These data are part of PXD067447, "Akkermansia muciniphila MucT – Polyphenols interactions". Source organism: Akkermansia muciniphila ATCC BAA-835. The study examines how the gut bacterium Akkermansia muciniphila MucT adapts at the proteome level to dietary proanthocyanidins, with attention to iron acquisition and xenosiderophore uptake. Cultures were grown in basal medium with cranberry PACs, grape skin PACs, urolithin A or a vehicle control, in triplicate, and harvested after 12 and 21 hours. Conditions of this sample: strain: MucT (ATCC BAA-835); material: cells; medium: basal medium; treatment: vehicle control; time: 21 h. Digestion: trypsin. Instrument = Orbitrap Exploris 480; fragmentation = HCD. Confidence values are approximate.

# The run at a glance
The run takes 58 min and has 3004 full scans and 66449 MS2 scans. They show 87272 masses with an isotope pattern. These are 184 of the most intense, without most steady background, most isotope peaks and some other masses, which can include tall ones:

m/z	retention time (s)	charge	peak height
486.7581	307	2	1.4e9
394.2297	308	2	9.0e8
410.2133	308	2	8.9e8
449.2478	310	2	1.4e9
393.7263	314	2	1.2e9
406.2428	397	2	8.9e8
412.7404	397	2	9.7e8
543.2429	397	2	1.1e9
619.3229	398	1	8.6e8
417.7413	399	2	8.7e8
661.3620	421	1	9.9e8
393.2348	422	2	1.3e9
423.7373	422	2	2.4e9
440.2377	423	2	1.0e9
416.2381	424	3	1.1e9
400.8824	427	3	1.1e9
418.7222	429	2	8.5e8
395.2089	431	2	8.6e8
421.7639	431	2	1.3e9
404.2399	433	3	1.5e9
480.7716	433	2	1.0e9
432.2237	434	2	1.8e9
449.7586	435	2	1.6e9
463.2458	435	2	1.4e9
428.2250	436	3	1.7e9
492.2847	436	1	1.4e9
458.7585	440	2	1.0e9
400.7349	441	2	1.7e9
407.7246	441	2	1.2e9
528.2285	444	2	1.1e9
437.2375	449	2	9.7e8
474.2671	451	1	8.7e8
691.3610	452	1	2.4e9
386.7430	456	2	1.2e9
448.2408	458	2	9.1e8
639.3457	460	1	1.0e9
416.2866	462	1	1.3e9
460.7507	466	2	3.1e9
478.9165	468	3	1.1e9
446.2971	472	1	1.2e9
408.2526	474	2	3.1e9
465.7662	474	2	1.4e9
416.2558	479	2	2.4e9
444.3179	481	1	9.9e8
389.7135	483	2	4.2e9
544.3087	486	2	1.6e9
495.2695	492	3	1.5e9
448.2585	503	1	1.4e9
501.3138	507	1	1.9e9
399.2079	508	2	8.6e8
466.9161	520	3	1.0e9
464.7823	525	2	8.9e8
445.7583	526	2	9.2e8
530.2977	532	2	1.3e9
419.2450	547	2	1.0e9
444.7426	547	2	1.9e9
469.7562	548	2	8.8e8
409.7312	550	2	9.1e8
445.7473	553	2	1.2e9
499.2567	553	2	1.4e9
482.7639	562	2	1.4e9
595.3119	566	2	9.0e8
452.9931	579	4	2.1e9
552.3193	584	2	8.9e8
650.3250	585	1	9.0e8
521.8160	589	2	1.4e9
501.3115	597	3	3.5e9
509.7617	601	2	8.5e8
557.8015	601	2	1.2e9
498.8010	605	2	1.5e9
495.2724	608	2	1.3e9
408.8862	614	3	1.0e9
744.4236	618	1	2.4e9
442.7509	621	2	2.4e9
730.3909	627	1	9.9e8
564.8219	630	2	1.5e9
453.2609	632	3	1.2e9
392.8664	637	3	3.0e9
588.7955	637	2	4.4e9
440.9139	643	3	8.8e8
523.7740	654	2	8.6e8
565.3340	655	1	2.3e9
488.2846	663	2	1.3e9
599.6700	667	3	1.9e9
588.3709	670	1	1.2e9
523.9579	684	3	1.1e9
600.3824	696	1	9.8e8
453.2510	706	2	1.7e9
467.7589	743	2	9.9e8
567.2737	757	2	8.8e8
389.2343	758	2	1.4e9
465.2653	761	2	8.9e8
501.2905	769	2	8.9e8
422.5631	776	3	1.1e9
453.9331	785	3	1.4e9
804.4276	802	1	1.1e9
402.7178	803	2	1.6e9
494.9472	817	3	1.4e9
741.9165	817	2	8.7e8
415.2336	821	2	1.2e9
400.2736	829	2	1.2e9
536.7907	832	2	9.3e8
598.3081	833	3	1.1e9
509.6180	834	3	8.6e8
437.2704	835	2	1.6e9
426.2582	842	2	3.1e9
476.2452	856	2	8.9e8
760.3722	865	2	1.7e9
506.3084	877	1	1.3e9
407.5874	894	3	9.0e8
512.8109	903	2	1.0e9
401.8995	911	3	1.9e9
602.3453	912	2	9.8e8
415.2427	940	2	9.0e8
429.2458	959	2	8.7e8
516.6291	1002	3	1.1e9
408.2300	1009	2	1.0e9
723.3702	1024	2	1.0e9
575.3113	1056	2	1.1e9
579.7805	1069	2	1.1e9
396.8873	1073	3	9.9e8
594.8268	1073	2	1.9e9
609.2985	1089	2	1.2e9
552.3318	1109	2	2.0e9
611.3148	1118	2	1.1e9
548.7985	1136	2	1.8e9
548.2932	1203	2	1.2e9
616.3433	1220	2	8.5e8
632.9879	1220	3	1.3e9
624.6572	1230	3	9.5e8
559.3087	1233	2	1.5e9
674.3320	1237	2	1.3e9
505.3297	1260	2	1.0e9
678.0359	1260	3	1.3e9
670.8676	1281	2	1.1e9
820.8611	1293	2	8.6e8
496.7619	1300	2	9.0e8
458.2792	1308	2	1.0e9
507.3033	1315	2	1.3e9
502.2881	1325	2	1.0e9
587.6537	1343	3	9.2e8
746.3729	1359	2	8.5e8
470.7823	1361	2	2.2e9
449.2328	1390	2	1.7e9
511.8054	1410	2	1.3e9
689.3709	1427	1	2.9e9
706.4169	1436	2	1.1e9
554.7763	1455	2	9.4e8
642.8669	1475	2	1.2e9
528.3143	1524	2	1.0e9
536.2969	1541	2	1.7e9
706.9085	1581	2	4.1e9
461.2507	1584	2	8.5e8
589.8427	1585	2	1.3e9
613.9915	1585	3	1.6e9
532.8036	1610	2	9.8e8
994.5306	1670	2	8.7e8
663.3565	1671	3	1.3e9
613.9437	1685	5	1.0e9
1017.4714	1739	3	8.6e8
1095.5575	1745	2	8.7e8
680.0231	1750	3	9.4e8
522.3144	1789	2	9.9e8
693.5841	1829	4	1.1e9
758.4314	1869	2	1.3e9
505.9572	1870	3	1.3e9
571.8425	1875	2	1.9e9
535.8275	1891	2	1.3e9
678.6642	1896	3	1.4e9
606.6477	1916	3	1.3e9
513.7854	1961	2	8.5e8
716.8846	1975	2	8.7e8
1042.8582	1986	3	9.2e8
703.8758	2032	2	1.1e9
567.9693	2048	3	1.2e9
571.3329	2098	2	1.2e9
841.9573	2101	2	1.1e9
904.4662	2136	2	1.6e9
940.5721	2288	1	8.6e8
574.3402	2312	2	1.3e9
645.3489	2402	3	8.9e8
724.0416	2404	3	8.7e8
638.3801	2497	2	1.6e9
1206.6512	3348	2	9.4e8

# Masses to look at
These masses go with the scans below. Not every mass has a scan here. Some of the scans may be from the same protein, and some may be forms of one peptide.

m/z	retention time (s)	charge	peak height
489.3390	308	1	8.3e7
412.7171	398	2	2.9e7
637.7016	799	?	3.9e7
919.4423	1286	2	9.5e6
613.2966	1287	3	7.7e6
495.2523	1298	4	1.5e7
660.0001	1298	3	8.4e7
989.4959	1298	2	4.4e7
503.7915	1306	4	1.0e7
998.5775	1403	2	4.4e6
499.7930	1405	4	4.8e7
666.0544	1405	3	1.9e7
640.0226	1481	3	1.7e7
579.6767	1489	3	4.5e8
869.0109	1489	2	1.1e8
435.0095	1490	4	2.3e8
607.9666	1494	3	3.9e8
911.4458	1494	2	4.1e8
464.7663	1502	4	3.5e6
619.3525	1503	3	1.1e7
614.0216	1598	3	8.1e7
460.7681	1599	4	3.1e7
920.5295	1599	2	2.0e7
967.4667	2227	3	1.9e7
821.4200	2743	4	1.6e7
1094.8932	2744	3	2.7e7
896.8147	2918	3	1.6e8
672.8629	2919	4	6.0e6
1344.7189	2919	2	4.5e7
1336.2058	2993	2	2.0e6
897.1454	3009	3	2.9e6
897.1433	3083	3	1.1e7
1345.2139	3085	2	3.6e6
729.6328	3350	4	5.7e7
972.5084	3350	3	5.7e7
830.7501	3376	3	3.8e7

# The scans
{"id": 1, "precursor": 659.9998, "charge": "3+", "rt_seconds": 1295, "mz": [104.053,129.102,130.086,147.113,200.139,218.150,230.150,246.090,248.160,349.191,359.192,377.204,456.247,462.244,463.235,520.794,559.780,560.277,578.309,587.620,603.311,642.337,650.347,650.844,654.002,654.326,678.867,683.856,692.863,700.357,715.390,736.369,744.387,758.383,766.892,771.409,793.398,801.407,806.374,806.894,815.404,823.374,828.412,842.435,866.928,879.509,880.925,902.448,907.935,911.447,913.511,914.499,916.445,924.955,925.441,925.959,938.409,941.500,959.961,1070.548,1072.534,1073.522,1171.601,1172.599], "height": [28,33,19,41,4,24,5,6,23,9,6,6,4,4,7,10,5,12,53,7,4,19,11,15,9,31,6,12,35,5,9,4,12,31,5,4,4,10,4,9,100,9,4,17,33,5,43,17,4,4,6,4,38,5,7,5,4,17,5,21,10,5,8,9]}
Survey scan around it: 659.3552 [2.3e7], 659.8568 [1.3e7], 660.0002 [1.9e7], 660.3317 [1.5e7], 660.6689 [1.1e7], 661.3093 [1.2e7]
First choice: RLGVRESLEDQTMNMAK
Estimated confidence: 99%
Assigned peaks:
imm M 104.053
y1-H2O 129.102
y1-NH3 130.086
y1 147.113
y2-H2O 200.139
y2 218.150
MN internal 246.090
y3 349.191
y4 463.235
b9++ 520.794
b10++ 578.309
b11++ 642.337
parent-H2O+++ 654.002
parent-NH3+++ 654.326
b12-H2O++ 683.856
b12++ 692.863
b13++ 758.383
b14-NH3++ 806.894
b14++ 815.404
y7 823.374
b15++ 880.925
y16-H2O++ 902.448
b16-NH3++ 907.935
y16++ 911.447
b16++ 916.445
y8 938.409
Probable co-eluting peptide: SIRDVEAAVETK [z=2] - y2 248.160, y3 377.204, b6 700.357, b8 842.435, b9 941.500, b10 1070.548, b11 1171.601

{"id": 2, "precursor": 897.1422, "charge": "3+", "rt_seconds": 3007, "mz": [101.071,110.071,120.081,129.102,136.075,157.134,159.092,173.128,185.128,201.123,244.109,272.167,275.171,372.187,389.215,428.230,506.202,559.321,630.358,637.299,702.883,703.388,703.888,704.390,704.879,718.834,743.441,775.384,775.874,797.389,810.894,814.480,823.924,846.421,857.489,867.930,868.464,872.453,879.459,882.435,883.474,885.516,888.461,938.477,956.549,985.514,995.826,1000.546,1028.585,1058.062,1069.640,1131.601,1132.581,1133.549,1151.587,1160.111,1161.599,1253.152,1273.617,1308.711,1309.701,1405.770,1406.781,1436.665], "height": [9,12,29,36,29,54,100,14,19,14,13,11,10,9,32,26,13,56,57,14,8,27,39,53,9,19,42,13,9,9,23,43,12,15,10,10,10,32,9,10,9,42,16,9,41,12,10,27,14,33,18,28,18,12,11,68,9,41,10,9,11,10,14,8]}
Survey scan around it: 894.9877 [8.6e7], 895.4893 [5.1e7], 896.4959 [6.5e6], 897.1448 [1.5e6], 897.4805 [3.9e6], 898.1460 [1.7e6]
First choice: AIWGFN[+0.9840]GTERPGAVYLAAALAGLNQK
Estimated confidence: 98%
Assigned peaks:
imm Q 101.071
imm F 120.081
y1-H2O 129.102
imm Y 136.075
a2 157.134
imm W 159.092
b2 185.128
WG internal 244.109
y2 275.171
y3-NH3 372.187
y3 389.215
b4 428.230
WGFN[+0.9840] internal 506.202
y5 559.321
y6 630.358
y7 743.441
b15++ 810.894
y8 814.480
y9 885.516
b18++ 938.477
y10 956.549
y20++ 1000.546
y21++ 1058.062
y11 1069.640
y22++ 1131.601
b10 1133.549
y23-NH3++ 1151.587
y23++ 1160.111
y24++ 1253.152
y25++ 1309.701

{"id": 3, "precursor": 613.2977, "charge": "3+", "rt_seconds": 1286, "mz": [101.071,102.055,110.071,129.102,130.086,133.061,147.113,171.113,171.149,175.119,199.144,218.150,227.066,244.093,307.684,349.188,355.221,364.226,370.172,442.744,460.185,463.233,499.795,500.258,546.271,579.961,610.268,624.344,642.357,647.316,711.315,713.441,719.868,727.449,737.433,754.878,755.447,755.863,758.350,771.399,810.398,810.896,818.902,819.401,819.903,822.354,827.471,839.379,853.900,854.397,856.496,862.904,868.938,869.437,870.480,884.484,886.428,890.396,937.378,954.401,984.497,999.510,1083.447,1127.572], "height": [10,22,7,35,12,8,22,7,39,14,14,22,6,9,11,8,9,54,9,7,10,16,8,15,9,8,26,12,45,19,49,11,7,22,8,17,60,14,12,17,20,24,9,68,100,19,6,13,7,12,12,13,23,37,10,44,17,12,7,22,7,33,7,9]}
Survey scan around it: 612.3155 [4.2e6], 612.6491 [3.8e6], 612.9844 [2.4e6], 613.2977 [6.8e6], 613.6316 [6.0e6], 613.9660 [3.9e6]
Compared with scan 1, this peptide measures about 140.11 Da lighter. The peaks in common include that scan's y1, y2, y3 and y4.
First choice: LGVRESLEDQTM[+15.9949]NMAK
Estimated confidence: 98%
Assigned peaks:
imm Q 101.071
imm E 102.055
y1-H2O 129.102
y1-NH3 130.086
y1 147.113
b2 171.113
y2 218.150
y3 349.188
b8++ 442.744
y4 463.233
b9++ 500.258
y5-CH4SO 546.271
y5 610.268
b6-H2O 624.344
b6 642.357
y6-CH4SO 647.316
y6 711.315
a7 727.449
b7-H2O 737.433
b7 755.447
y7-NH3 822.354
y7 839.379
y15-H2O++ 853.900
y15-H2O++ isotope 854.397
y15++ 862.904
b8 884.484
y8-NH3 937.378
y8 954.401
b9 999.510
y9 1083.447
b10 1127.572

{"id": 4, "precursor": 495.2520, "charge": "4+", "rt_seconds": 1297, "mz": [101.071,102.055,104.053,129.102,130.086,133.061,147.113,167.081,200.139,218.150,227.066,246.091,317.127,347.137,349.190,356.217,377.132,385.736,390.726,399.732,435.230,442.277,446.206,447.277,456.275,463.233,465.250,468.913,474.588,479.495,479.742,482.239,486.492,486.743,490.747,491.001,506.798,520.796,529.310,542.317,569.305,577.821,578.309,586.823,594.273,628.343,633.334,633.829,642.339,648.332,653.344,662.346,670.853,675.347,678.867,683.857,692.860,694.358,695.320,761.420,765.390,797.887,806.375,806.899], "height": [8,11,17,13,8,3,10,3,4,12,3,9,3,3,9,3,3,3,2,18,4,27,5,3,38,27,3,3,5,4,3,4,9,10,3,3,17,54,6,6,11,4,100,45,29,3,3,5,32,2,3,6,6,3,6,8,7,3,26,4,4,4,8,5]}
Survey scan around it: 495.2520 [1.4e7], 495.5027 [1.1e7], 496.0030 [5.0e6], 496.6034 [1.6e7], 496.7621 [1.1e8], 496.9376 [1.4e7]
Same neutral mass as scan 1, in a different charge state and at about the same time. The peaks in common include scan 1's b9++, b10++, b11++, b12++, y1, y2, y3 and y4.
First choice: RLGVRESLEDQTMNMAK
Estimated confidence: 99%
Assigned peaks:
imm Q 101.071
imm E 102.055
imm M 104.053
y1-H2O 129.102
y1-NH3 130.086
y1 147.113
y2-H2O 200.139
y2 218.150
MN internal 246.091
NMA internal 317.127
TMN internal 347.137
y3 349.190
b6++ 356.217
MNM internal 377.132
b7-H2O++ 390.726
b7++ 399.732
y4-NH3 446.206
b8++ 456.275
y4 463.233
parent-H2O++++ 490.747
parent-H2O++++ isotope 491.001
b9++ 520.796
b10-H2O++ 569.305
b10++ 578.309
y5 594.273
b11-H2O++ 633.334
b11-NH3++ 633.829
b11++ 642.339
b12-H2O++ 683.857
b12++ 692.860
y6 695.320

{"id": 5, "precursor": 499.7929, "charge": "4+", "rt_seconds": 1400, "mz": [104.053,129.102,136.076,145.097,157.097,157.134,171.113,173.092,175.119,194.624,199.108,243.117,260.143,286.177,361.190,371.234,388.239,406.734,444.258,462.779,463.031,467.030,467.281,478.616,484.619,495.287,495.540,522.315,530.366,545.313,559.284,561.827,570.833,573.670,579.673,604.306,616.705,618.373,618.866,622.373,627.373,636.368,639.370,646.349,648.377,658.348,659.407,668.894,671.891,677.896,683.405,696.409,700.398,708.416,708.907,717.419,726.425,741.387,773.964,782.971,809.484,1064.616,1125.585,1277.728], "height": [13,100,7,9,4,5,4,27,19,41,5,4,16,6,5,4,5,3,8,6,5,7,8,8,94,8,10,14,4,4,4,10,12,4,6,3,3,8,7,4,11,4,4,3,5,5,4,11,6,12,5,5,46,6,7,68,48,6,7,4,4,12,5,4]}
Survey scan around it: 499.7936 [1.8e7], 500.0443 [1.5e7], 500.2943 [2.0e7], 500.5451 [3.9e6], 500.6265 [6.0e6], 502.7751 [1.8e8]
First choice: MKTALPTIGIRPTIDGRR
Estimated confidence: 99%
Assigned peaks:
imm M 104.053
TA-CO internal 145.097
IG internal 171.113
TA internal 173.092
y1 175.119
y3++ 194.624
PT internal 199.108
b2-NH3 243.117
b2 260.143
TAL internal 286.177
b3 361.190
y3 388.239
y17++++ 467.030
y17++++ isotope 467.281
y13+++ 484.619
parent-H2O++++ 495.287
parent-NH3++++ 495.540
y14+++ 522.315
b5 545.313
y10-H2O++ 561.827
y10++ 570.833
y16+++ 579.673
y11-H2O++ 618.373
y11-NH3++ 618.866
y17+++ 622.373
y11++ 627.373
y12-H2O++ 668.894
y12++ 677.896
y13-H2O++ 717.419
y13++ 726.425
y14-H2O++ 773.964
y14++ 782.971
y15-H2O++ 809.484

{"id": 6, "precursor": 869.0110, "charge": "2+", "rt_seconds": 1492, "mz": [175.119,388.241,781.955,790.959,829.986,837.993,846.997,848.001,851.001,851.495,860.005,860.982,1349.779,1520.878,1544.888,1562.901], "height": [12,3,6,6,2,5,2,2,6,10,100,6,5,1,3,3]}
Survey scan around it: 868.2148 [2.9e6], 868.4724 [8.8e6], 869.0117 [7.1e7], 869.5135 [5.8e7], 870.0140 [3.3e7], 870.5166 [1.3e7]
First choice: TALPTIGIRPTIDGRR
Estimated confidence: 60%
Assigned peaks:
y1 175.119
y3 388.241
b15++ 781.955
parent-H2O++ 860.005
b13 1349.779
b15-H2O 1544.888
b15 1562.901

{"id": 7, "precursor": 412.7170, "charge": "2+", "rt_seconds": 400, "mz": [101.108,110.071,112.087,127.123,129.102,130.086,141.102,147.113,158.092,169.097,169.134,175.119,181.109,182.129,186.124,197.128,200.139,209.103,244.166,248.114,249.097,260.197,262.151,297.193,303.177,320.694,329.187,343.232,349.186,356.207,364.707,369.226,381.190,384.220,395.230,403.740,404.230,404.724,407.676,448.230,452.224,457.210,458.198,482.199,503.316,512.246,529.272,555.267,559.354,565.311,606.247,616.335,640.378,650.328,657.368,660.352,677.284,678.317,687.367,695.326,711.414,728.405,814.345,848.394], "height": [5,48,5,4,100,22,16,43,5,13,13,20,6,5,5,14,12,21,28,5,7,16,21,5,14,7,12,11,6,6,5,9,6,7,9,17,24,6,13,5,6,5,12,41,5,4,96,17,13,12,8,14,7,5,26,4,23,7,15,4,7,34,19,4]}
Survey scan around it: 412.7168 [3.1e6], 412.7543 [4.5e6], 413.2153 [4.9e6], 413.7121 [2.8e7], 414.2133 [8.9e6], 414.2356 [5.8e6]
First choice: HASGEPVK
Estimated confidence: 98%
Assigned peaks:
imm K 101.108
imm H 110.071
y1-H2O 129.102
y1-NH3 130.086
y1 147.113
a2 181.109
b2 209.103
y3 343.232
b5 482.199
y6 616.335
a7 650.328
b7 678.317
y7 687.367

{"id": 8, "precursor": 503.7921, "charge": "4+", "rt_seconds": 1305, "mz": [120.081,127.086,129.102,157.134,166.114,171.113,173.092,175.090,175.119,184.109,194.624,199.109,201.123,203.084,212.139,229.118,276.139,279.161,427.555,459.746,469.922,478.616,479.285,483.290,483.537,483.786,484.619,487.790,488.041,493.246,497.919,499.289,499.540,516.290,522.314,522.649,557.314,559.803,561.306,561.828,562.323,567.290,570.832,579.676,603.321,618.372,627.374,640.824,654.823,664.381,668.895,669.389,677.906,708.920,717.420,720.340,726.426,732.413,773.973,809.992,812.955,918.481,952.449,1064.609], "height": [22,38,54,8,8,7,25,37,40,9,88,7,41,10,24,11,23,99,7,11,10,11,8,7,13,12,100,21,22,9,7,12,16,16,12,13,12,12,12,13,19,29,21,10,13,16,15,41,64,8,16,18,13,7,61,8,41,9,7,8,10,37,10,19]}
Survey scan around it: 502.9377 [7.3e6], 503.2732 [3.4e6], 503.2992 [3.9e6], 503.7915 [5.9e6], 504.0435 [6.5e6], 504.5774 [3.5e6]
Against scan 5, this peptide measures about 16.00 Da heavier. Shared peaks include scan 5's y1, y3++, y10++, y11++, y13++, y13+++, y14+++ and y16+++. Shifted by that mass: scan 5's b2 to 276.139, b5 to 561.306.
First choice: M[+15.9949]KTALPTIGIRPTIDGRR
Estimated confidence: 99%
Assigned peaks:
y2++ 166.114
IG internal 171.113
TA internal 173.092
y1 175.119
y3++ 194.624
PT internal 199.109
ID-CO internal 201.123
b2-CH4SO 212.139
ID internal 229.118
b2 276.139
y13+++ 484.619
parent-CH4SO++++ 487.790
parent-CH4SO++++ isotope 488.041
parent-H2O++++ 499.289
parent-H2O++++ isotope 499.540
y14+++ 522.314
y14+++ isotope 522.649
b5 561.306
y10-H2O++ 561.828
y10-NH3++ 562.323
y10++ 570.832
y16+++ 579.676
y11-H2O++ 618.372
y11++ 627.374
y12-H2O++ 668.895
y12-NH3++ 669.389
y13-H2O++ 717.420
y13++ 726.426
b15++ 812.955

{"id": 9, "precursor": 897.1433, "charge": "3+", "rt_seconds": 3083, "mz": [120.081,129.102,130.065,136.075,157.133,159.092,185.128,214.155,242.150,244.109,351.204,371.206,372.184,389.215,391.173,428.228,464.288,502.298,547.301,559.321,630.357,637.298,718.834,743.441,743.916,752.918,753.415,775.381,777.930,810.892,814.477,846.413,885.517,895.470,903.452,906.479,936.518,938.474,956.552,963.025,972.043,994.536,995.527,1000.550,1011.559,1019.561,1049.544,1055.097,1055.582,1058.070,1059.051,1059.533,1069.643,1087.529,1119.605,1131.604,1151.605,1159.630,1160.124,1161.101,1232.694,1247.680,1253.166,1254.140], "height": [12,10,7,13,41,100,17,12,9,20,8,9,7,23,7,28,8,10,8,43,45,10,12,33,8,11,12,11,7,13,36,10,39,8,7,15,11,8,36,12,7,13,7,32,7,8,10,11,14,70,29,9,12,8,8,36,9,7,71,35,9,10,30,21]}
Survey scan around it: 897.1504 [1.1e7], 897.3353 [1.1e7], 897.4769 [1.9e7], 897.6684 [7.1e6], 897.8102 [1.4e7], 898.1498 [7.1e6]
The same precursor as scan 2. Shared peaks include that scan's y7, y8, y9, y10, y11, y20++, y21++ and y22++.
First choice: AIWGFN[+0.9840]GTERPGAVYLAAALAGLNQK
Estimated confidence: 99%
Assigned peaks:
imm F 120.081
y1-H2O 129.102
imm Y 136.075
a2 157.133
imm W 159.092
b2 185.128
LAG internal 242.150
WG internal 244.109
b3 371.206
y3-NH3 372.184
y3 389.215
WGF internal 391.173
b4 428.228
y4 502.298
y5 559.321
y6 630.357
y7 743.441
b15++ 810.892
y8 814.477
y9 885.517
b18++ 938.474
y10 956.552
y19-H2O++ 963.025
y19++ 972.043
y20++ 1000.550
y21-NH3++ 1049.544
y21++ 1058.070
y11 1069.643
y22++ 1131.604
y23-NH3++ 1151.605
y12 1232.694

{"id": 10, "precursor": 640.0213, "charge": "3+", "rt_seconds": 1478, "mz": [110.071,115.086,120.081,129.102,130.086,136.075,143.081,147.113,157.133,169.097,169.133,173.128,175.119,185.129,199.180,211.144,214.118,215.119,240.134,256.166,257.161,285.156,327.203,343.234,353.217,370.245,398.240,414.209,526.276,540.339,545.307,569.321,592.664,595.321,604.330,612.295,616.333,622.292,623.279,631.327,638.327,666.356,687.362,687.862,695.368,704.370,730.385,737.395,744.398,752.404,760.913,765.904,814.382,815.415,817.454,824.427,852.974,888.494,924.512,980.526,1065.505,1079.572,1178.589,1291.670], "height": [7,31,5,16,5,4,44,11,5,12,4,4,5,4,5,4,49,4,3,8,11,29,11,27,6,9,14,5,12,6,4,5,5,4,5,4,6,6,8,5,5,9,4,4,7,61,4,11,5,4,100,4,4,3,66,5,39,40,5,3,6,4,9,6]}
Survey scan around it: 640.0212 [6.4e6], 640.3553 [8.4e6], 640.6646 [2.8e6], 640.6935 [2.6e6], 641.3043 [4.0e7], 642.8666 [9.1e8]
Against scan 7, the neutral mass is about 1093.62 Da heavier. Shared peaks include that scan's y1, y3, y6 and y7.
First choice: AAAALIEANIRHASGEPVK
Estimated confidence: 99%
Assigned peaks:
imm H 110.071
a2 115.086
y1-H2O 129.102
y1-NH3 130.086
b2 143.081
y1 147.113
AL-CO internal 157.133
AL internal 185.129
b3 214.118
AAL internal 256.166
a4 257.161
b4 285.156
AAAL internal 327.203
y3 343.234
a5 370.245
b5 398.240
y17+++ 592.664
y11-H2O++ 595.321
y11++ 604.330
y6 616.333
y7 687.362
y13-H2O++ 695.368
y13++ 704.370
y14-NH3++ 752.404
y14++ 760.913
y15++ 817.454
y8 824.427
y16++ 852.974
y17++ 888.494
y9 980.526

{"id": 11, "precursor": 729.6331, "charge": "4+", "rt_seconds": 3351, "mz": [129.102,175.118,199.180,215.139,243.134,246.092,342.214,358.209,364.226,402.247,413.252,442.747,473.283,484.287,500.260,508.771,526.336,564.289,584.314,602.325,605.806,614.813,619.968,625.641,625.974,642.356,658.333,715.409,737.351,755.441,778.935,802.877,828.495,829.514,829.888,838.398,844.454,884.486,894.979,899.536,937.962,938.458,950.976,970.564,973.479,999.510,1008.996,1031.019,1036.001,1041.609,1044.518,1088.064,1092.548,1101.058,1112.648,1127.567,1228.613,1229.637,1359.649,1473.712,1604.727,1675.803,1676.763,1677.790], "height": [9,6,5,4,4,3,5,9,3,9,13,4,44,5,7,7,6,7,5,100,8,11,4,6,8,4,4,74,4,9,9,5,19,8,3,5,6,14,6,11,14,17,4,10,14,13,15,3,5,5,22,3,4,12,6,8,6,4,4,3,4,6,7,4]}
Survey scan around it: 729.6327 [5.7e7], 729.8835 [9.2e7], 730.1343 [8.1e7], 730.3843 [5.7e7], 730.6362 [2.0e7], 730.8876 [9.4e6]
Relative to scan 3, the neutral mass is about 1077.63 Da heavier. Recurring here: that scan's b6, b7, b8, b8++, b9, b9++ and b10.
First choice: LGVRESLEDQTMNMAKAAAALIEANIR
Estimated confidence: 99%
Assigned peaks:
y1 175.118
LE-CO internal 215.139
LE internal 243.134
MN internal 246.092
AKAA internal 342.214
y6++ 358.209
y3 402.247
b8++ 442.747
y4 473.283
b9++ 500.260
b10++ 564.289
y5-H2O 584.314
y5 602.325
b11-H2O++ 605.806
b11++ 614.813
b17+++ 625.641
b17+++ isotope 625.974
b6 642.356
y6 715.409
b13++ 737.351
b7 755.441
y15++ 778.935
b14++ 802.877
y7 828.495
b15-NH3++ 829.888
b15++ 838.398
y16++ 844.454
b8 884.486
y17++ 894.979
y8 899.536
b17++ 937.962
b17++ isotope 938.458
y9 970.564
b18++ 973.479
b9 999.510
b19++ 1008.996
b20-NH3++ 1036.001
y10 1041.609
b20++ 1044.518
b21-NH3++ 1092.548
b21++ 1101.058
y11 1112.648
b10 1127.567
b11 1228.613
b12 1359.649
b13 1473.712
b14 1604.727
b15 1675.803

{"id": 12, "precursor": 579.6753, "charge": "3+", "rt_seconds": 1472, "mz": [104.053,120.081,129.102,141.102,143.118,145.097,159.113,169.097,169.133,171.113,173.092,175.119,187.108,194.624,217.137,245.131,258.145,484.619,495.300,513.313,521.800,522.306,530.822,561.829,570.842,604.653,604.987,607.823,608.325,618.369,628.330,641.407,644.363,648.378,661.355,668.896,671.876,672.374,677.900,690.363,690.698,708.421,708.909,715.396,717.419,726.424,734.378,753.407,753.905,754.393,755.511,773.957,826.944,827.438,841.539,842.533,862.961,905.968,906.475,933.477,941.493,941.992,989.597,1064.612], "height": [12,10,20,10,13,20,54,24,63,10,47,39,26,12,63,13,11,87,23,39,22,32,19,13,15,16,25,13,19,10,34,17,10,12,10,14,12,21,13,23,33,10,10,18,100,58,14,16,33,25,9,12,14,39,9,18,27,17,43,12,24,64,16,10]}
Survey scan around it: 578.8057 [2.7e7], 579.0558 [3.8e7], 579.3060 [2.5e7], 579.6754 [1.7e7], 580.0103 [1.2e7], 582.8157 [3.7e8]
Against scan 5, the neutral mass is about 259.14 Da lighter. Recurring here: scan 5's y1, y3++, y12++, y13++ and y13+++.
First choice: TALPTIGIRPTIDGRR
Estimated confidence: 90%
Assigned peaks:
a2 145.097
b2 173.092
y1 175.119
y3++ 194.624
y13+++ 484.619
y10-H2O++ 561.829
y11-H2O++ 618.369
y12-H2O++ 668.896
y12++ 677.900
y13-H2O++ 717.419
y13++ 726.424
y14-H2O++ 773.957

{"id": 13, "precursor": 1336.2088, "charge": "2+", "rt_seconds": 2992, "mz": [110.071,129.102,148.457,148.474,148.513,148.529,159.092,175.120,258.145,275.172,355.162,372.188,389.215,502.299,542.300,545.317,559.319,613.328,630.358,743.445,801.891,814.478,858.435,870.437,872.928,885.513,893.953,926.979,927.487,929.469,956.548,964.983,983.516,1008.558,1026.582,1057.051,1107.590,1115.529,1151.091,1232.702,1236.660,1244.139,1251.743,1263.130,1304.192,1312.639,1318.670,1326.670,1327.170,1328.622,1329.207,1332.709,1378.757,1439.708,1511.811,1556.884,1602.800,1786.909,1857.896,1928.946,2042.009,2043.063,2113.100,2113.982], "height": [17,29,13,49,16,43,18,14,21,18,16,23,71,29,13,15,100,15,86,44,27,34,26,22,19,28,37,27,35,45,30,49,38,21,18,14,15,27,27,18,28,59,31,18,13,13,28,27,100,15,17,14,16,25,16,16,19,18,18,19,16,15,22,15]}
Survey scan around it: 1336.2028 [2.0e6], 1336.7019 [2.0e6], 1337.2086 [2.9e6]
Compared with scan 2, the neutral mass is about 18.00 Da lighter. The peaks in common include scan 2's y2, y3, y5, y6, y7, y8, y9 and y10. Moved by the same mass, divided by the ion's charge: scan 2's b10 to 1115.529, b15++ to 801.891, b18++ to 929.469, y23++ to 1151.091, y24++ to 1244.139.
First choice: AIWGFN[-17.0265]GTERPGAVYLAAALAGLNQK
Estimated confidence: 65%
Assigned peaks:
y1-H2O 129.102
imm W 159.092
y2-NH3 258.145
y2 275.172
y3-NH3 372.188
y3 389.215
y4 502.299
y5-NH3 542.300
y5 559.319
y6-NH3 613.328
y6 630.358
y7 743.445
b15++ 801.891
y8 814.478
b16++ 858.435
y9 885.513
b17++ 893.953
b18++ 929.469
y10 956.548
b19++ 964.983
b21++ 1057.051
b10 1115.529
y23++ 1151.091
y12 1232.702
y24++ 1244.139
b25++ 1263.130
b14 1439.708
y16 1556.884
b15 1602.800
b17 1786.909
b18 1857.896
b19 1928.946
b21 2113.100

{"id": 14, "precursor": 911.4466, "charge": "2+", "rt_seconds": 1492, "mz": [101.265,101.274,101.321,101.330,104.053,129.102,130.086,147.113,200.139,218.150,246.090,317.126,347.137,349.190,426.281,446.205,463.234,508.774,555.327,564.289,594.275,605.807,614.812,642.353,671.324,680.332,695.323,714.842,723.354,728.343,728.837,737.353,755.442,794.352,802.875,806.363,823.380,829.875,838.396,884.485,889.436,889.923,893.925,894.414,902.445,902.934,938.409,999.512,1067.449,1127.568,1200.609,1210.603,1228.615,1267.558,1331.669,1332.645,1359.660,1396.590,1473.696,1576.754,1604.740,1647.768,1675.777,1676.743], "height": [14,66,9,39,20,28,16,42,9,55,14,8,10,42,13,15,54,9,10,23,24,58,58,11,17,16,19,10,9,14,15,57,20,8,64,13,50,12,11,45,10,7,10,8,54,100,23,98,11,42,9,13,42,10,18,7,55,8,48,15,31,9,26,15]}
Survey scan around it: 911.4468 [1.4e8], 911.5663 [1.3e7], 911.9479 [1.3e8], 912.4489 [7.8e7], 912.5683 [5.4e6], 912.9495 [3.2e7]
Compared with scan 3, this peptide measures about 15.99 Da lighter. Recurring here: that scan's b7, b8, b9, b10, y1, y2, y3 and y4. Shifted by that mass: that scan's y5 to 594.275, y6 to 695.323, y7 to 823.380, y8 to 938.409, y9 to 1067.449.
First choice: LGVRESLEDQTMNMAK
Estimated confidence: 99%
Assigned peaks:
imm M 104.053
y1-H2O 129.102
y1-NH3 130.086
y1 147.113
y2-H2O 200.139
y2 218.150
MN internal 246.090
NMA internal 317.126
TMN internal 347.137
y3 349.190
b4 426.281
y4-NH3 446.205
y4 463.234
b5 555.327
b10++ 564.289
y5 594.275
b11-H2O++ 605.807
b11++ 614.812
b6 642.353
b12-H2O++ 671.324
b12++ 680.332
y6 695.323
b13-H2O++ 728.343
b13-NH3++ 728.837
b13++ 737.353
b7 755.442
b14-NH3++ 794.352
b14++ 802.875
y7 823.380
b15-NH3++ 829.875
b15++ 838.396
b8 884.485
parent-H2O++ 902.445
parent-NH3++ 902.934
y8 938.409
b9 999.512
y9 1067.449
b10 1127.568
b11-H2O 1210.603
b11 1228.615
y11 1267.558
a12 1331.669
b12 1359.660
b13 1473.696
a14 1576.754
b14 1604.740
b15 1675.777

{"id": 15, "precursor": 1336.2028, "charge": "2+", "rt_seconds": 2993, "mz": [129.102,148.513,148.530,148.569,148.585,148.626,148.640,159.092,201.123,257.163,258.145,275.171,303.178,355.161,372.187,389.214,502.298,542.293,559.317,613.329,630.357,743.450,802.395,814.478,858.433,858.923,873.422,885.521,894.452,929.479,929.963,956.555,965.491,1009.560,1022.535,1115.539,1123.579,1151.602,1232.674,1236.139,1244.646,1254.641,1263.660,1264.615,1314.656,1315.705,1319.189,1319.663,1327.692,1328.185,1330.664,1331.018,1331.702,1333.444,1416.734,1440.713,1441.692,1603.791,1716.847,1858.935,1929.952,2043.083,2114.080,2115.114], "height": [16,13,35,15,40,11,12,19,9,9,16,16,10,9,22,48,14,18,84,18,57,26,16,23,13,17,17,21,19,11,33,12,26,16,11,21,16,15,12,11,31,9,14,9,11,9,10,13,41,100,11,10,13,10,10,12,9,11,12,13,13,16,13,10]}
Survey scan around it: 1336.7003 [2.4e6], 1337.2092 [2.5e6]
First choice: AIWGFN[-17.0265]GTERPGAVYLAAALAGLNQK
Estimated confidence: 35%
Assigned peaks:
y1-H2O 129.102
imm W 159.092
y2-H2O 257.163
y2-NH3 258.145
y2 275.171
y3-NH3 372.187
y3 389.214
y4 502.298
y5-NH3 542.293
y5 559.317
y6-NH3 613.329
y6 630.357
y7 743.450
y8 814.478
b16++ 858.433
y9 885.521
b18++ 929.479
y10 956.555
b10 1115.539
b25-NH3++ 1254.641
parent-NH3++ 1327.692
parent-NH3++ isotope 1328.185

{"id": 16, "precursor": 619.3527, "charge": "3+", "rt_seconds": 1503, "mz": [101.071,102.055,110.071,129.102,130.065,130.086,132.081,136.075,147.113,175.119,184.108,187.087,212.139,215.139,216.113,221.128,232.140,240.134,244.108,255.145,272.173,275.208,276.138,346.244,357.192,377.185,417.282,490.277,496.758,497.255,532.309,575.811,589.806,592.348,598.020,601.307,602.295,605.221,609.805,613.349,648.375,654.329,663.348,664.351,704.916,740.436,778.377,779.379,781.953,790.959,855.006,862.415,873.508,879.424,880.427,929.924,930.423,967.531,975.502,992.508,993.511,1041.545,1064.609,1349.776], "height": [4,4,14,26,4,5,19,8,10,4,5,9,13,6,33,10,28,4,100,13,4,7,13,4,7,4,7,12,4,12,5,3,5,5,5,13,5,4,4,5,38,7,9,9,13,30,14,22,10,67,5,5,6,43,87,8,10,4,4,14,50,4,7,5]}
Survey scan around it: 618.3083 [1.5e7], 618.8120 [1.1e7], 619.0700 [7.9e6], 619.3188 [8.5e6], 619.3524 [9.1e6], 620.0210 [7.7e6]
First choice: M[+15.9949]KTALPTIGIRPTIDGR
Estimated confidence: 90%
Assigned peaks:
y1 175.119
b2-CH4SO 212.139
y2 232.140
b2 276.138
b3 377.185
parent-CH4SO+++ 598.020
parent-H2O+++ 613.349
b12++ 648.375
y13++ 704.916
y14++ 740.436
y15-H2O++ 781.953
y15++ 790.959
y16++ 855.006
y9-NH3 967.531

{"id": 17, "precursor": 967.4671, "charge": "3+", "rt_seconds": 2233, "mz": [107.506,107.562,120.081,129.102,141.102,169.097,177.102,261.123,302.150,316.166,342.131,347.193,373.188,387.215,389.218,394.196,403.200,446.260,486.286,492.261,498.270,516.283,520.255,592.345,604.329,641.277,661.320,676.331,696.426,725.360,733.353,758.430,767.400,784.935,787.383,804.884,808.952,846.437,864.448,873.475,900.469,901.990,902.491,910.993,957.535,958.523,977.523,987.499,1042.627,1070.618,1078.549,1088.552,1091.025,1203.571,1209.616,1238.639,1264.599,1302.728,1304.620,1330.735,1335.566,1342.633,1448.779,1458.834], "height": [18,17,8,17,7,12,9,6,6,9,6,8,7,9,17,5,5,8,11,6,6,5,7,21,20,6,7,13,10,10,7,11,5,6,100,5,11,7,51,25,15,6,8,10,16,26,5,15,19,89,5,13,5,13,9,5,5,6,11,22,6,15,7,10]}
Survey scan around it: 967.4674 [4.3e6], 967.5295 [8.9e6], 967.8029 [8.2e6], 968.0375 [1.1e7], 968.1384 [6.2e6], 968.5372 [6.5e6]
First choice: GFPAFSIYGKDVQDATDTSIPEDVAEK
Estimated confidence: 90%
Assigned peaks:
imm F 120.081
y1-H2O 129.102
a2 177.102
b3 302.150
FPA internal 316.166
PED internal 342.131
y3 347.193
b4 373.188
y7++ 394.196
PAFS internal 403.200
y4 446.260
a5 492.261
PAFSI internal 516.283
b5 520.255
PEDVAE internal 641.277
y7 787.383
y8 900.469
y9 987.499
y10 1088.552
y20++ 1091.025
y11 1203.571
y23++ 1264.599
y12 1304.620
Probable co-eluting peptide: MVRVPIGGFLPYKGTEGL [z=2] - b3 387.215, b4 486.286, y6 604.329, b6 696.426, y8 864.448, b9 957.535, y9 977.523, b10 1070.618, y12 1238.639, b12 1330.735, y14 1448.779, b13 1458.834

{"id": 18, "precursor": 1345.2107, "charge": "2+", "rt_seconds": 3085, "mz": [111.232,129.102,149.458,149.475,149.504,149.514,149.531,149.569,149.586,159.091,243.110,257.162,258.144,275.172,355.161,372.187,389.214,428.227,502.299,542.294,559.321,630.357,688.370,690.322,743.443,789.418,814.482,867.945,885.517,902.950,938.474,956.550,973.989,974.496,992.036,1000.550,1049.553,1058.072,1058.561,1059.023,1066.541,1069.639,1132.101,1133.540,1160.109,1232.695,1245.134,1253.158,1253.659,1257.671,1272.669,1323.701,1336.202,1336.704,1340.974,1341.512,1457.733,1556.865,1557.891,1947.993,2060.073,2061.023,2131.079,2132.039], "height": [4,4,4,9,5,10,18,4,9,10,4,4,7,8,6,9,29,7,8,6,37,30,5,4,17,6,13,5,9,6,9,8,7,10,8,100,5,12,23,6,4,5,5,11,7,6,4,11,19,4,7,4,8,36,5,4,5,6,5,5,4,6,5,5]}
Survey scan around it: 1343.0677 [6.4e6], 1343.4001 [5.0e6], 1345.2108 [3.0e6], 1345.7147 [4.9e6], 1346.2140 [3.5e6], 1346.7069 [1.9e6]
Same neutral mass as scan 9, in a different charge state and at about the same time. Recurring here: that scan's y7, y8, y9, y10, y11, y12, y20++ and y21++.
First choice: AIWGFN[+0.9840]GTERPGAVYLAAALAGLNQK
Estimated confidence: 99%
Assigned peaks:
y1-H2O 129.102
imm W 159.091
NQ internal 243.110
y2-H2O 257.162
y2-NH3 258.144
y2 275.172
y3-NH3 372.187
y3 389.214
b4 428.227
y4 502.299
y5-NH3 542.294
y5 559.321
y6 630.357
b6 690.322
y7 743.443
y8 814.482
y9 885.517
b17++ 902.950
b18++ 938.474
y10 956.550
b19++ 973.989
b19++ isotope 974.496
y20-NH3++ 992.036
y20++ 1000.550
y21-NH3++ 1049.553
y21++ 1058.072
y11 1069.639
b10 1133.540
y23++ 1160.109
y12 1232.695
y24++ 1253.158
y24++ isotope 1253.659
parent-H2O++ 1336.202
parent-NH3++ 1336.704
b14 1457.733
y16 1556.865
b20 2060.073
b21 2131.079

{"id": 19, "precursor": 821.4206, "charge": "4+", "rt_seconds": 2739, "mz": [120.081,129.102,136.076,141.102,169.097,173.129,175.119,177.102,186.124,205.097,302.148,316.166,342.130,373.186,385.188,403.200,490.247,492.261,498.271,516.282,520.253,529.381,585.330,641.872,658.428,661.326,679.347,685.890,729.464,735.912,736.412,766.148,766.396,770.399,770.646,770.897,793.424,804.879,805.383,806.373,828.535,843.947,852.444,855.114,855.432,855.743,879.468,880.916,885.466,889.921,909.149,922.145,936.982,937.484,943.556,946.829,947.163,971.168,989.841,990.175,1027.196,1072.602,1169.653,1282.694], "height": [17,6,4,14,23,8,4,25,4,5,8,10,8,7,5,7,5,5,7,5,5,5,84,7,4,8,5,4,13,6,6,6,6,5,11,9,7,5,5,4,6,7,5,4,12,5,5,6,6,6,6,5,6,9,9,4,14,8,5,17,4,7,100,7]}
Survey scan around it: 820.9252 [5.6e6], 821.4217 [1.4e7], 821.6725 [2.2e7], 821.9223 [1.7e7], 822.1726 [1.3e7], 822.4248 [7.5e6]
Against scan 17, the neutral mass is about 382.27 Da heavier. Recurring here: scan 17's b3, b4 and b5. Shifted by that mass, divided by the ion's charge: that scan's y3 to 729.464 (y6 here), y4 to 828.535 (y7 here), y7 to 1169.653 (y10 here), y7++ to 585.330 (y10++ here).
First choice: GFPAFSIYGKDVQDATDTSIPEDVAEKILR
Estimated confidence: 99%
Assigned peaks:
imm F 120.081
imm Y 136.076
PA-CO internal 141.102
PA internal 169.097
y1 175.119
a2 177.102
GK internal 186.124
b2 205.097
b3 302.148
FPA internal 316.166
PED internal 342.130
b4 373.186
PAFS internal 403.200
a5 492.261
PAFSI internal 516.282
b5 520.253
y4 529.381
y10++ 585.330
y11++ 641.872
y5 658.428
PAFSIY internal 679.347
y6 729.464
y13++ 735.912
y13++ isotope 736.412
y28++++ 770.399
y28++++ isotope 770.646
y28++++ 2nd isotope 770.897
y14++ 793.424
y7 828.535
y15++ 843.947
y16++ 879.468
y17++ 936.982
y17++ isotope 937.484
y8 943.556
y9 1072.602
y10 1169.653

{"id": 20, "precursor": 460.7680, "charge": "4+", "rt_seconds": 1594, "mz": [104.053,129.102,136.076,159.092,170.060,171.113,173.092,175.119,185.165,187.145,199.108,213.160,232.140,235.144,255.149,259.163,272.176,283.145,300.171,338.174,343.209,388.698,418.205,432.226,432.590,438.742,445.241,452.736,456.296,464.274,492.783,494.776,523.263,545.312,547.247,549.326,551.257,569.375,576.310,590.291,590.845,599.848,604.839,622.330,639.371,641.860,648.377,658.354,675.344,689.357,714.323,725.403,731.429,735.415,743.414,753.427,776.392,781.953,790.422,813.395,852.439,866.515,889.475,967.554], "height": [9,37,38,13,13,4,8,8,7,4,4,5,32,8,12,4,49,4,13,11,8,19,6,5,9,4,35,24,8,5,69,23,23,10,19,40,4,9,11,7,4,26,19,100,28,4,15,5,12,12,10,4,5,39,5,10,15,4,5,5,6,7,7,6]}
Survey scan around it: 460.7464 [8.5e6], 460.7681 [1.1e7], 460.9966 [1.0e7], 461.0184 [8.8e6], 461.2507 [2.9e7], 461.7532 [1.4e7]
Compared with scan 5, this peptide measures about 156.10 Da lighter. Recurring here: that scan's b5 and y1. Shifted by that mass, divided by the ion's charge: that scan's y3 to 232.140 (y2 here), y10++ to 492.783 (y9++ here), y11++ to 549.326 (y10++ here), y12++ to 599.848 (y11++ here), y13++ to 648.377 (y12++ here).
First choice: MKTALPTIGIRPTIDGR
Estimated confidence: 99%
Assigned peaks:
imm M 104.053
y1 175.119
y2 232.140
b4 432.226
y12+++ 432.590
y8++ 464.274
y9++ 492.783
b5 545.312
y10++ 549.326
y11-H2O++ 590.845
y11++ 599.848
y12-H2O++ 639.371
y12++ 648.377
y6 658.354
b7-H2O 725.403
y14-H2O++ 731.429
b7 743.414
y15-H2O++ 781.953
Probable co-eluting peptide: NFKAEVYVLTKEEGGR [z=4] - y4 418.205, y5 547.247, b5 590.291, y6 675.344, y7 776.392, y8 889.475

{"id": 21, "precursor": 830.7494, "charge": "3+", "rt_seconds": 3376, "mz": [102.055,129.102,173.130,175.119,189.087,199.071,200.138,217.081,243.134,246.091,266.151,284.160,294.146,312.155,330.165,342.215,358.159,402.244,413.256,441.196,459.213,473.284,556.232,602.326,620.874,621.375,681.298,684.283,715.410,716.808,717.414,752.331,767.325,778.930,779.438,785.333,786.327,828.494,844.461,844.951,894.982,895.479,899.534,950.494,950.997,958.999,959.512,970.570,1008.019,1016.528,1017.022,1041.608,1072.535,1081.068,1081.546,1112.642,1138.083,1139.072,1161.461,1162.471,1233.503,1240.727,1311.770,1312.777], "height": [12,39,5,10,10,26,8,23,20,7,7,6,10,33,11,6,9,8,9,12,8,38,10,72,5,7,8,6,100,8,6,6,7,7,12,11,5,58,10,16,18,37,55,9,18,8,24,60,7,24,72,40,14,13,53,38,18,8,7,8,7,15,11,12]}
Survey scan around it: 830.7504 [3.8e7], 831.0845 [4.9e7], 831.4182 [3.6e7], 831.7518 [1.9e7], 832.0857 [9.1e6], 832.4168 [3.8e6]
Relative to scan 11, this peptide measures about 425.28 Da lighter. The peaks in common include scan 11's y7, y8, y9, y10, y11, y15++, y16++ and y17++. Moved by the same mass: scan 11's b6 to 217.081 (b2 here), b7 to 330.165 (b3 here), b8 to 459.213 (b4 here).
First choice: ESLEDQTMNMAKAAAALIEANIR
Estimated confidence: 99%
Assigned peaks:
a1 102.055
y1 175.119
a2 189.087
b2-H2O 199.071
AK internal 200.138
b2 217.081
LE internal 243.134
MN internal 246.091
b3-H2O 312.155
b3 330.165
AKAA internal 342.215
LED internal 358.159
y3 402.244
b4-H2O 441.196
b4 459.213
y4 473.284
b5-H2O 556.232
y5 602.326
y12++ 620.874
y12++ isotope 621.375
b12-NH3++ 681.298
b6-H2O 684.283
y6 715.410
b13-NH3++ 716.808
b14-NH3++ 752.331
y15++ 778.930
y15++ isotope 779.438
b7-H2O 785.333
b7-NH3 786.327
y7 828.494
y16++ 844.461
y17++ 894.982
y17++ isotope 895.479
y8 899.534
y18-NH3++ 950.494
y18-NH3++ isotope 950.997
y18++ 958.999
y9 970.570
y19-NH3++ 1008.019
y19++ 1016.528
y10 1041.608
y20-NH3++ 1072.535
y11 1112.642
b10-H2O 1161.461
b10-H2O isotope 1162.471
y12 1240.727
y13 1311.770
y13 isotope 1312.777

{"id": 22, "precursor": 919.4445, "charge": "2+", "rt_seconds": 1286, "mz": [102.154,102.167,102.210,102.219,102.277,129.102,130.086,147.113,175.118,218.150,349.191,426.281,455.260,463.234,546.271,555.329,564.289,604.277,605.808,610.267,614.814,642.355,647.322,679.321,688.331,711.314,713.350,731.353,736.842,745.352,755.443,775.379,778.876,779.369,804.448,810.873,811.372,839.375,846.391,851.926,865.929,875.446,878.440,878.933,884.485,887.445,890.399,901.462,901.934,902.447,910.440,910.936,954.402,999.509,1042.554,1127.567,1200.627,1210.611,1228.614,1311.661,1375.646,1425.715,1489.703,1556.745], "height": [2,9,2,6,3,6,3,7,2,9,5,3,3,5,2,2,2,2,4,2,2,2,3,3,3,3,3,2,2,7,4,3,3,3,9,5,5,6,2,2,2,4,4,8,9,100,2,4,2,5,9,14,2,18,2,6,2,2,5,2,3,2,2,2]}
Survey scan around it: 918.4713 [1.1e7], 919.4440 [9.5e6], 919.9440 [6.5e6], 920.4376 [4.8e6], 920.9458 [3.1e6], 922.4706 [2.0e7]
Same neutral mass as scan 3, at another charge and at about the same time. The peaks in common include scan 3's y1, y2, y3, y4, y5, y6, y7 and y8.
First choice: LGVRESLEDQTM[+15.9949]NMAK
Estimated confidence: 99%
Assigned peaks:
y1-H2O 129.102
y1-NH3 130.086
y1 147.113
y2 218.150
y3 349.191
b4 426.281
y4 463.234
y5-CH4SO 546.271
b5 555.329
b10++ 564.289
b11-H2O++ 605.808
y5 610.267
b11++ 614.814
b6 642.355
y6-CH4SO 647.322
b12-H2O++ 679.321
b12++ 688.331
y6 711.314
b13-NH3++ 736.842
b13++ 745.352
b7 755.443
y7-CH4SO 775.379
b14++ 810.873
b14++ isotope 811.372
y7 839.375
b15++ 846.391
b8 884.485
parent-CH4SO++ 887.445
y8-CH4SO 890.399
parent-H2O++ 910.440
parent-NH3++ 910.936
y8 954.402
b9 999.509
b10 1127.567
a11 1200.627
b11-H2O 1210.611
b11 1228.614
b12-CH4SO 1311.661
b12 1375.646
b13 1489.703
b14-CH4SO 1556.745

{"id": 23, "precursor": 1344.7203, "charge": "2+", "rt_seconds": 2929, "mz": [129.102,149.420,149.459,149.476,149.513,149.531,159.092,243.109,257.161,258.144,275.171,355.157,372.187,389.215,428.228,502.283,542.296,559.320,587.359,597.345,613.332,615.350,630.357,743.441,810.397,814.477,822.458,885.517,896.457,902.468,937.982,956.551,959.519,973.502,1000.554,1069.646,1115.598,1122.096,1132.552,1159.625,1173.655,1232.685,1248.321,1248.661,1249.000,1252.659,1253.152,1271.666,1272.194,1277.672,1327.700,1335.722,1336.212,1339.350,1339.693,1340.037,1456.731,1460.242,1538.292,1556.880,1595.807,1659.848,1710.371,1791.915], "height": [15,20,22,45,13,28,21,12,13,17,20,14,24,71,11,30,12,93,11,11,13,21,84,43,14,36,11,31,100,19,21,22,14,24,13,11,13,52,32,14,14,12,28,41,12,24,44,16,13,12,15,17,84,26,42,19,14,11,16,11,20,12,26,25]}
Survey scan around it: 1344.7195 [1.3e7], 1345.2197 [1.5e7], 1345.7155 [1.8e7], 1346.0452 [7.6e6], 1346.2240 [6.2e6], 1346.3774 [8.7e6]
Against scan 2, the neutral mass is about 0.98 Da lighter. The peaks in common include scan 2's y5, y6, y7, y8, y9, y10, y11 and y20++. Moved by the same mass, divided by the ion's charge: that scan's b10 to 1132.552, b15++ to 810.397, b18++ to 937.982, y23++ to 1159.625, y24++ to 1252.659.
First choice: AIWGFNGTERPGAVYLAAALAGLNQK
Estimated confidence: 99%
Assigned peaks:
y1-H2O 129.102
imm W 159.092
NQ internal 243.109
y2-H2O 257.161
y2-NH3 258.144
y2 275.171
y3-NH3 372.187
y3 389.215
b4 428.228
y5-NH3 542.296
y5 559.320
y6-NH3 613.332
y6 630.357
y7 743.441
b15++ 810.397
y8 814.477
y9 885.517
b17++ 902.468
b18++ 937.982
y10 956.551
b19++ 973.502
y20++ 1000.554
y11 1069.646
y22-H2O++ 1122.096
b10 1132.552
y23++ 1159.625
y12 1232.685
y24++ 1252.659
y24++ isotope 1253.152
b25++ 1271.666
parent-H2O++ 1335.722
parent-NH3++ 1336.212
b14 1456.731
y16 1556.880

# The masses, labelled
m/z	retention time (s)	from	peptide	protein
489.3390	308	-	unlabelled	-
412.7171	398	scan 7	HASGEPVK	fucI
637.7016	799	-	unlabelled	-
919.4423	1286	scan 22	LGVRESLEDQTM[+15.9949]NMAK	fucI
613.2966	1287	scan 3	LGVRESLEDQTM[+15.9949]NMAK	fucI
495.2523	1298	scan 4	RLGVRESLEDQTMNMAK	fucI
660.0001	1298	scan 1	RLGVRESLEDQTMNMAK	fucI
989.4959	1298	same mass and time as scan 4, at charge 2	RLGVRESLEDQTMNMAK	fucI
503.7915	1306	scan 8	M[+15.9949]KTALPTIGIRPTIDGRR	fucI
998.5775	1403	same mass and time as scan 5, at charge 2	MKTALPTIGIRPTIDGRR	fucI
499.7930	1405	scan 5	MKTALPTIGIRPTIDGRR	fucI
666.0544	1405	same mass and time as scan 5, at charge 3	MKTALPTIGIRPTIDGRR	fucI
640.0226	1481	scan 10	AAAALIEANIRHASGEPVK	fucI
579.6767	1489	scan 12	TALPTIGIRPTIDGRR	fucI
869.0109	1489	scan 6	TALPTIGIRPTIDGRR (uncertain)	fucI, if the peptide is right
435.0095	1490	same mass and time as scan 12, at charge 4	TALPTIGIRPTIDGRR	fucI
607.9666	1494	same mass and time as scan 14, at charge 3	LGVRESLEDQTMNMAK	fucI
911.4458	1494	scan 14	LGVRESLEDQTMNMAK	fucI
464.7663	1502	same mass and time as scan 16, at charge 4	M[+15.9949]KTALPTIGIRPTIDGR	fucI
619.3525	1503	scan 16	M[+15.9949]KTALPTIGIRPTIDGR	fucI
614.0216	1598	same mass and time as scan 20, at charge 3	MKTALPTIGIRPTIDGR	fucI
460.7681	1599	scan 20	MKTALPTIGIRPTIDGR	fucI
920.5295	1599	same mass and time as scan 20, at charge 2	MKTALPTIGIRPTIDGR	fucI
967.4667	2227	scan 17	GFPAFSIYGKDVQDATDTSIPEDVAEK	fucI
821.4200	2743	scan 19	GFPAFSIYGKDVQDATDTSIPEDVAEKILR	fucI
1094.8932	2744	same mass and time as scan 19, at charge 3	GFPAFSIYGKDVQDATDTSIPEDVAEKILR	fucI
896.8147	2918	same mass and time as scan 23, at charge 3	AIWGFNGTERPGAVYLAAALAGLNQK	fucI
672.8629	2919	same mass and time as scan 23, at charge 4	AIWGFNGTERPGAVYLAAALAGLNQK	fucI
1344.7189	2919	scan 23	AIWGFNGTERPGAVYLAAALAGLNQK	fucI
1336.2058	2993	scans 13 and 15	AIWGFN[-17.0265]GTERPGAVYLAAALAGLNQK (uncertain)	fucI, if the peptide is right
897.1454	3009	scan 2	AIWGFN[+0.9840]GTERPGAVYLAAALAGLNQK	fucI
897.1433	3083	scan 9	AIWGFN[+0.9840]GTERPGAVYLAAALAGLNQK	fucI
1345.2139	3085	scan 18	AIWGFN[+0.9840]GTERPGAVYLAAALAGLNQK	fucI
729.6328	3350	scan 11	LGVRESLEDQTMNMAKAAAALIEANIR	fucI
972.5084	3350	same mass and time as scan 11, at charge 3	LGVRESLEDQTMNMAKAAAALIEANIR	fucI
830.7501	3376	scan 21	ESLEDQTMNMAKAAAALIEANIR	fucI

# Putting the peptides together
- Scans 1, 2, 3, 4, 5, 7, 8, 9, 10, 11, 12, 14, 16, 17, 18, 19, 20, 21, 22 and 23: 12 peptides of L-fucose isomerase (fucI, B2UN39). These scans cover residues 1-53 and 105-160 of its 592 residues. Scans 6, 13 and 15 may belong here too.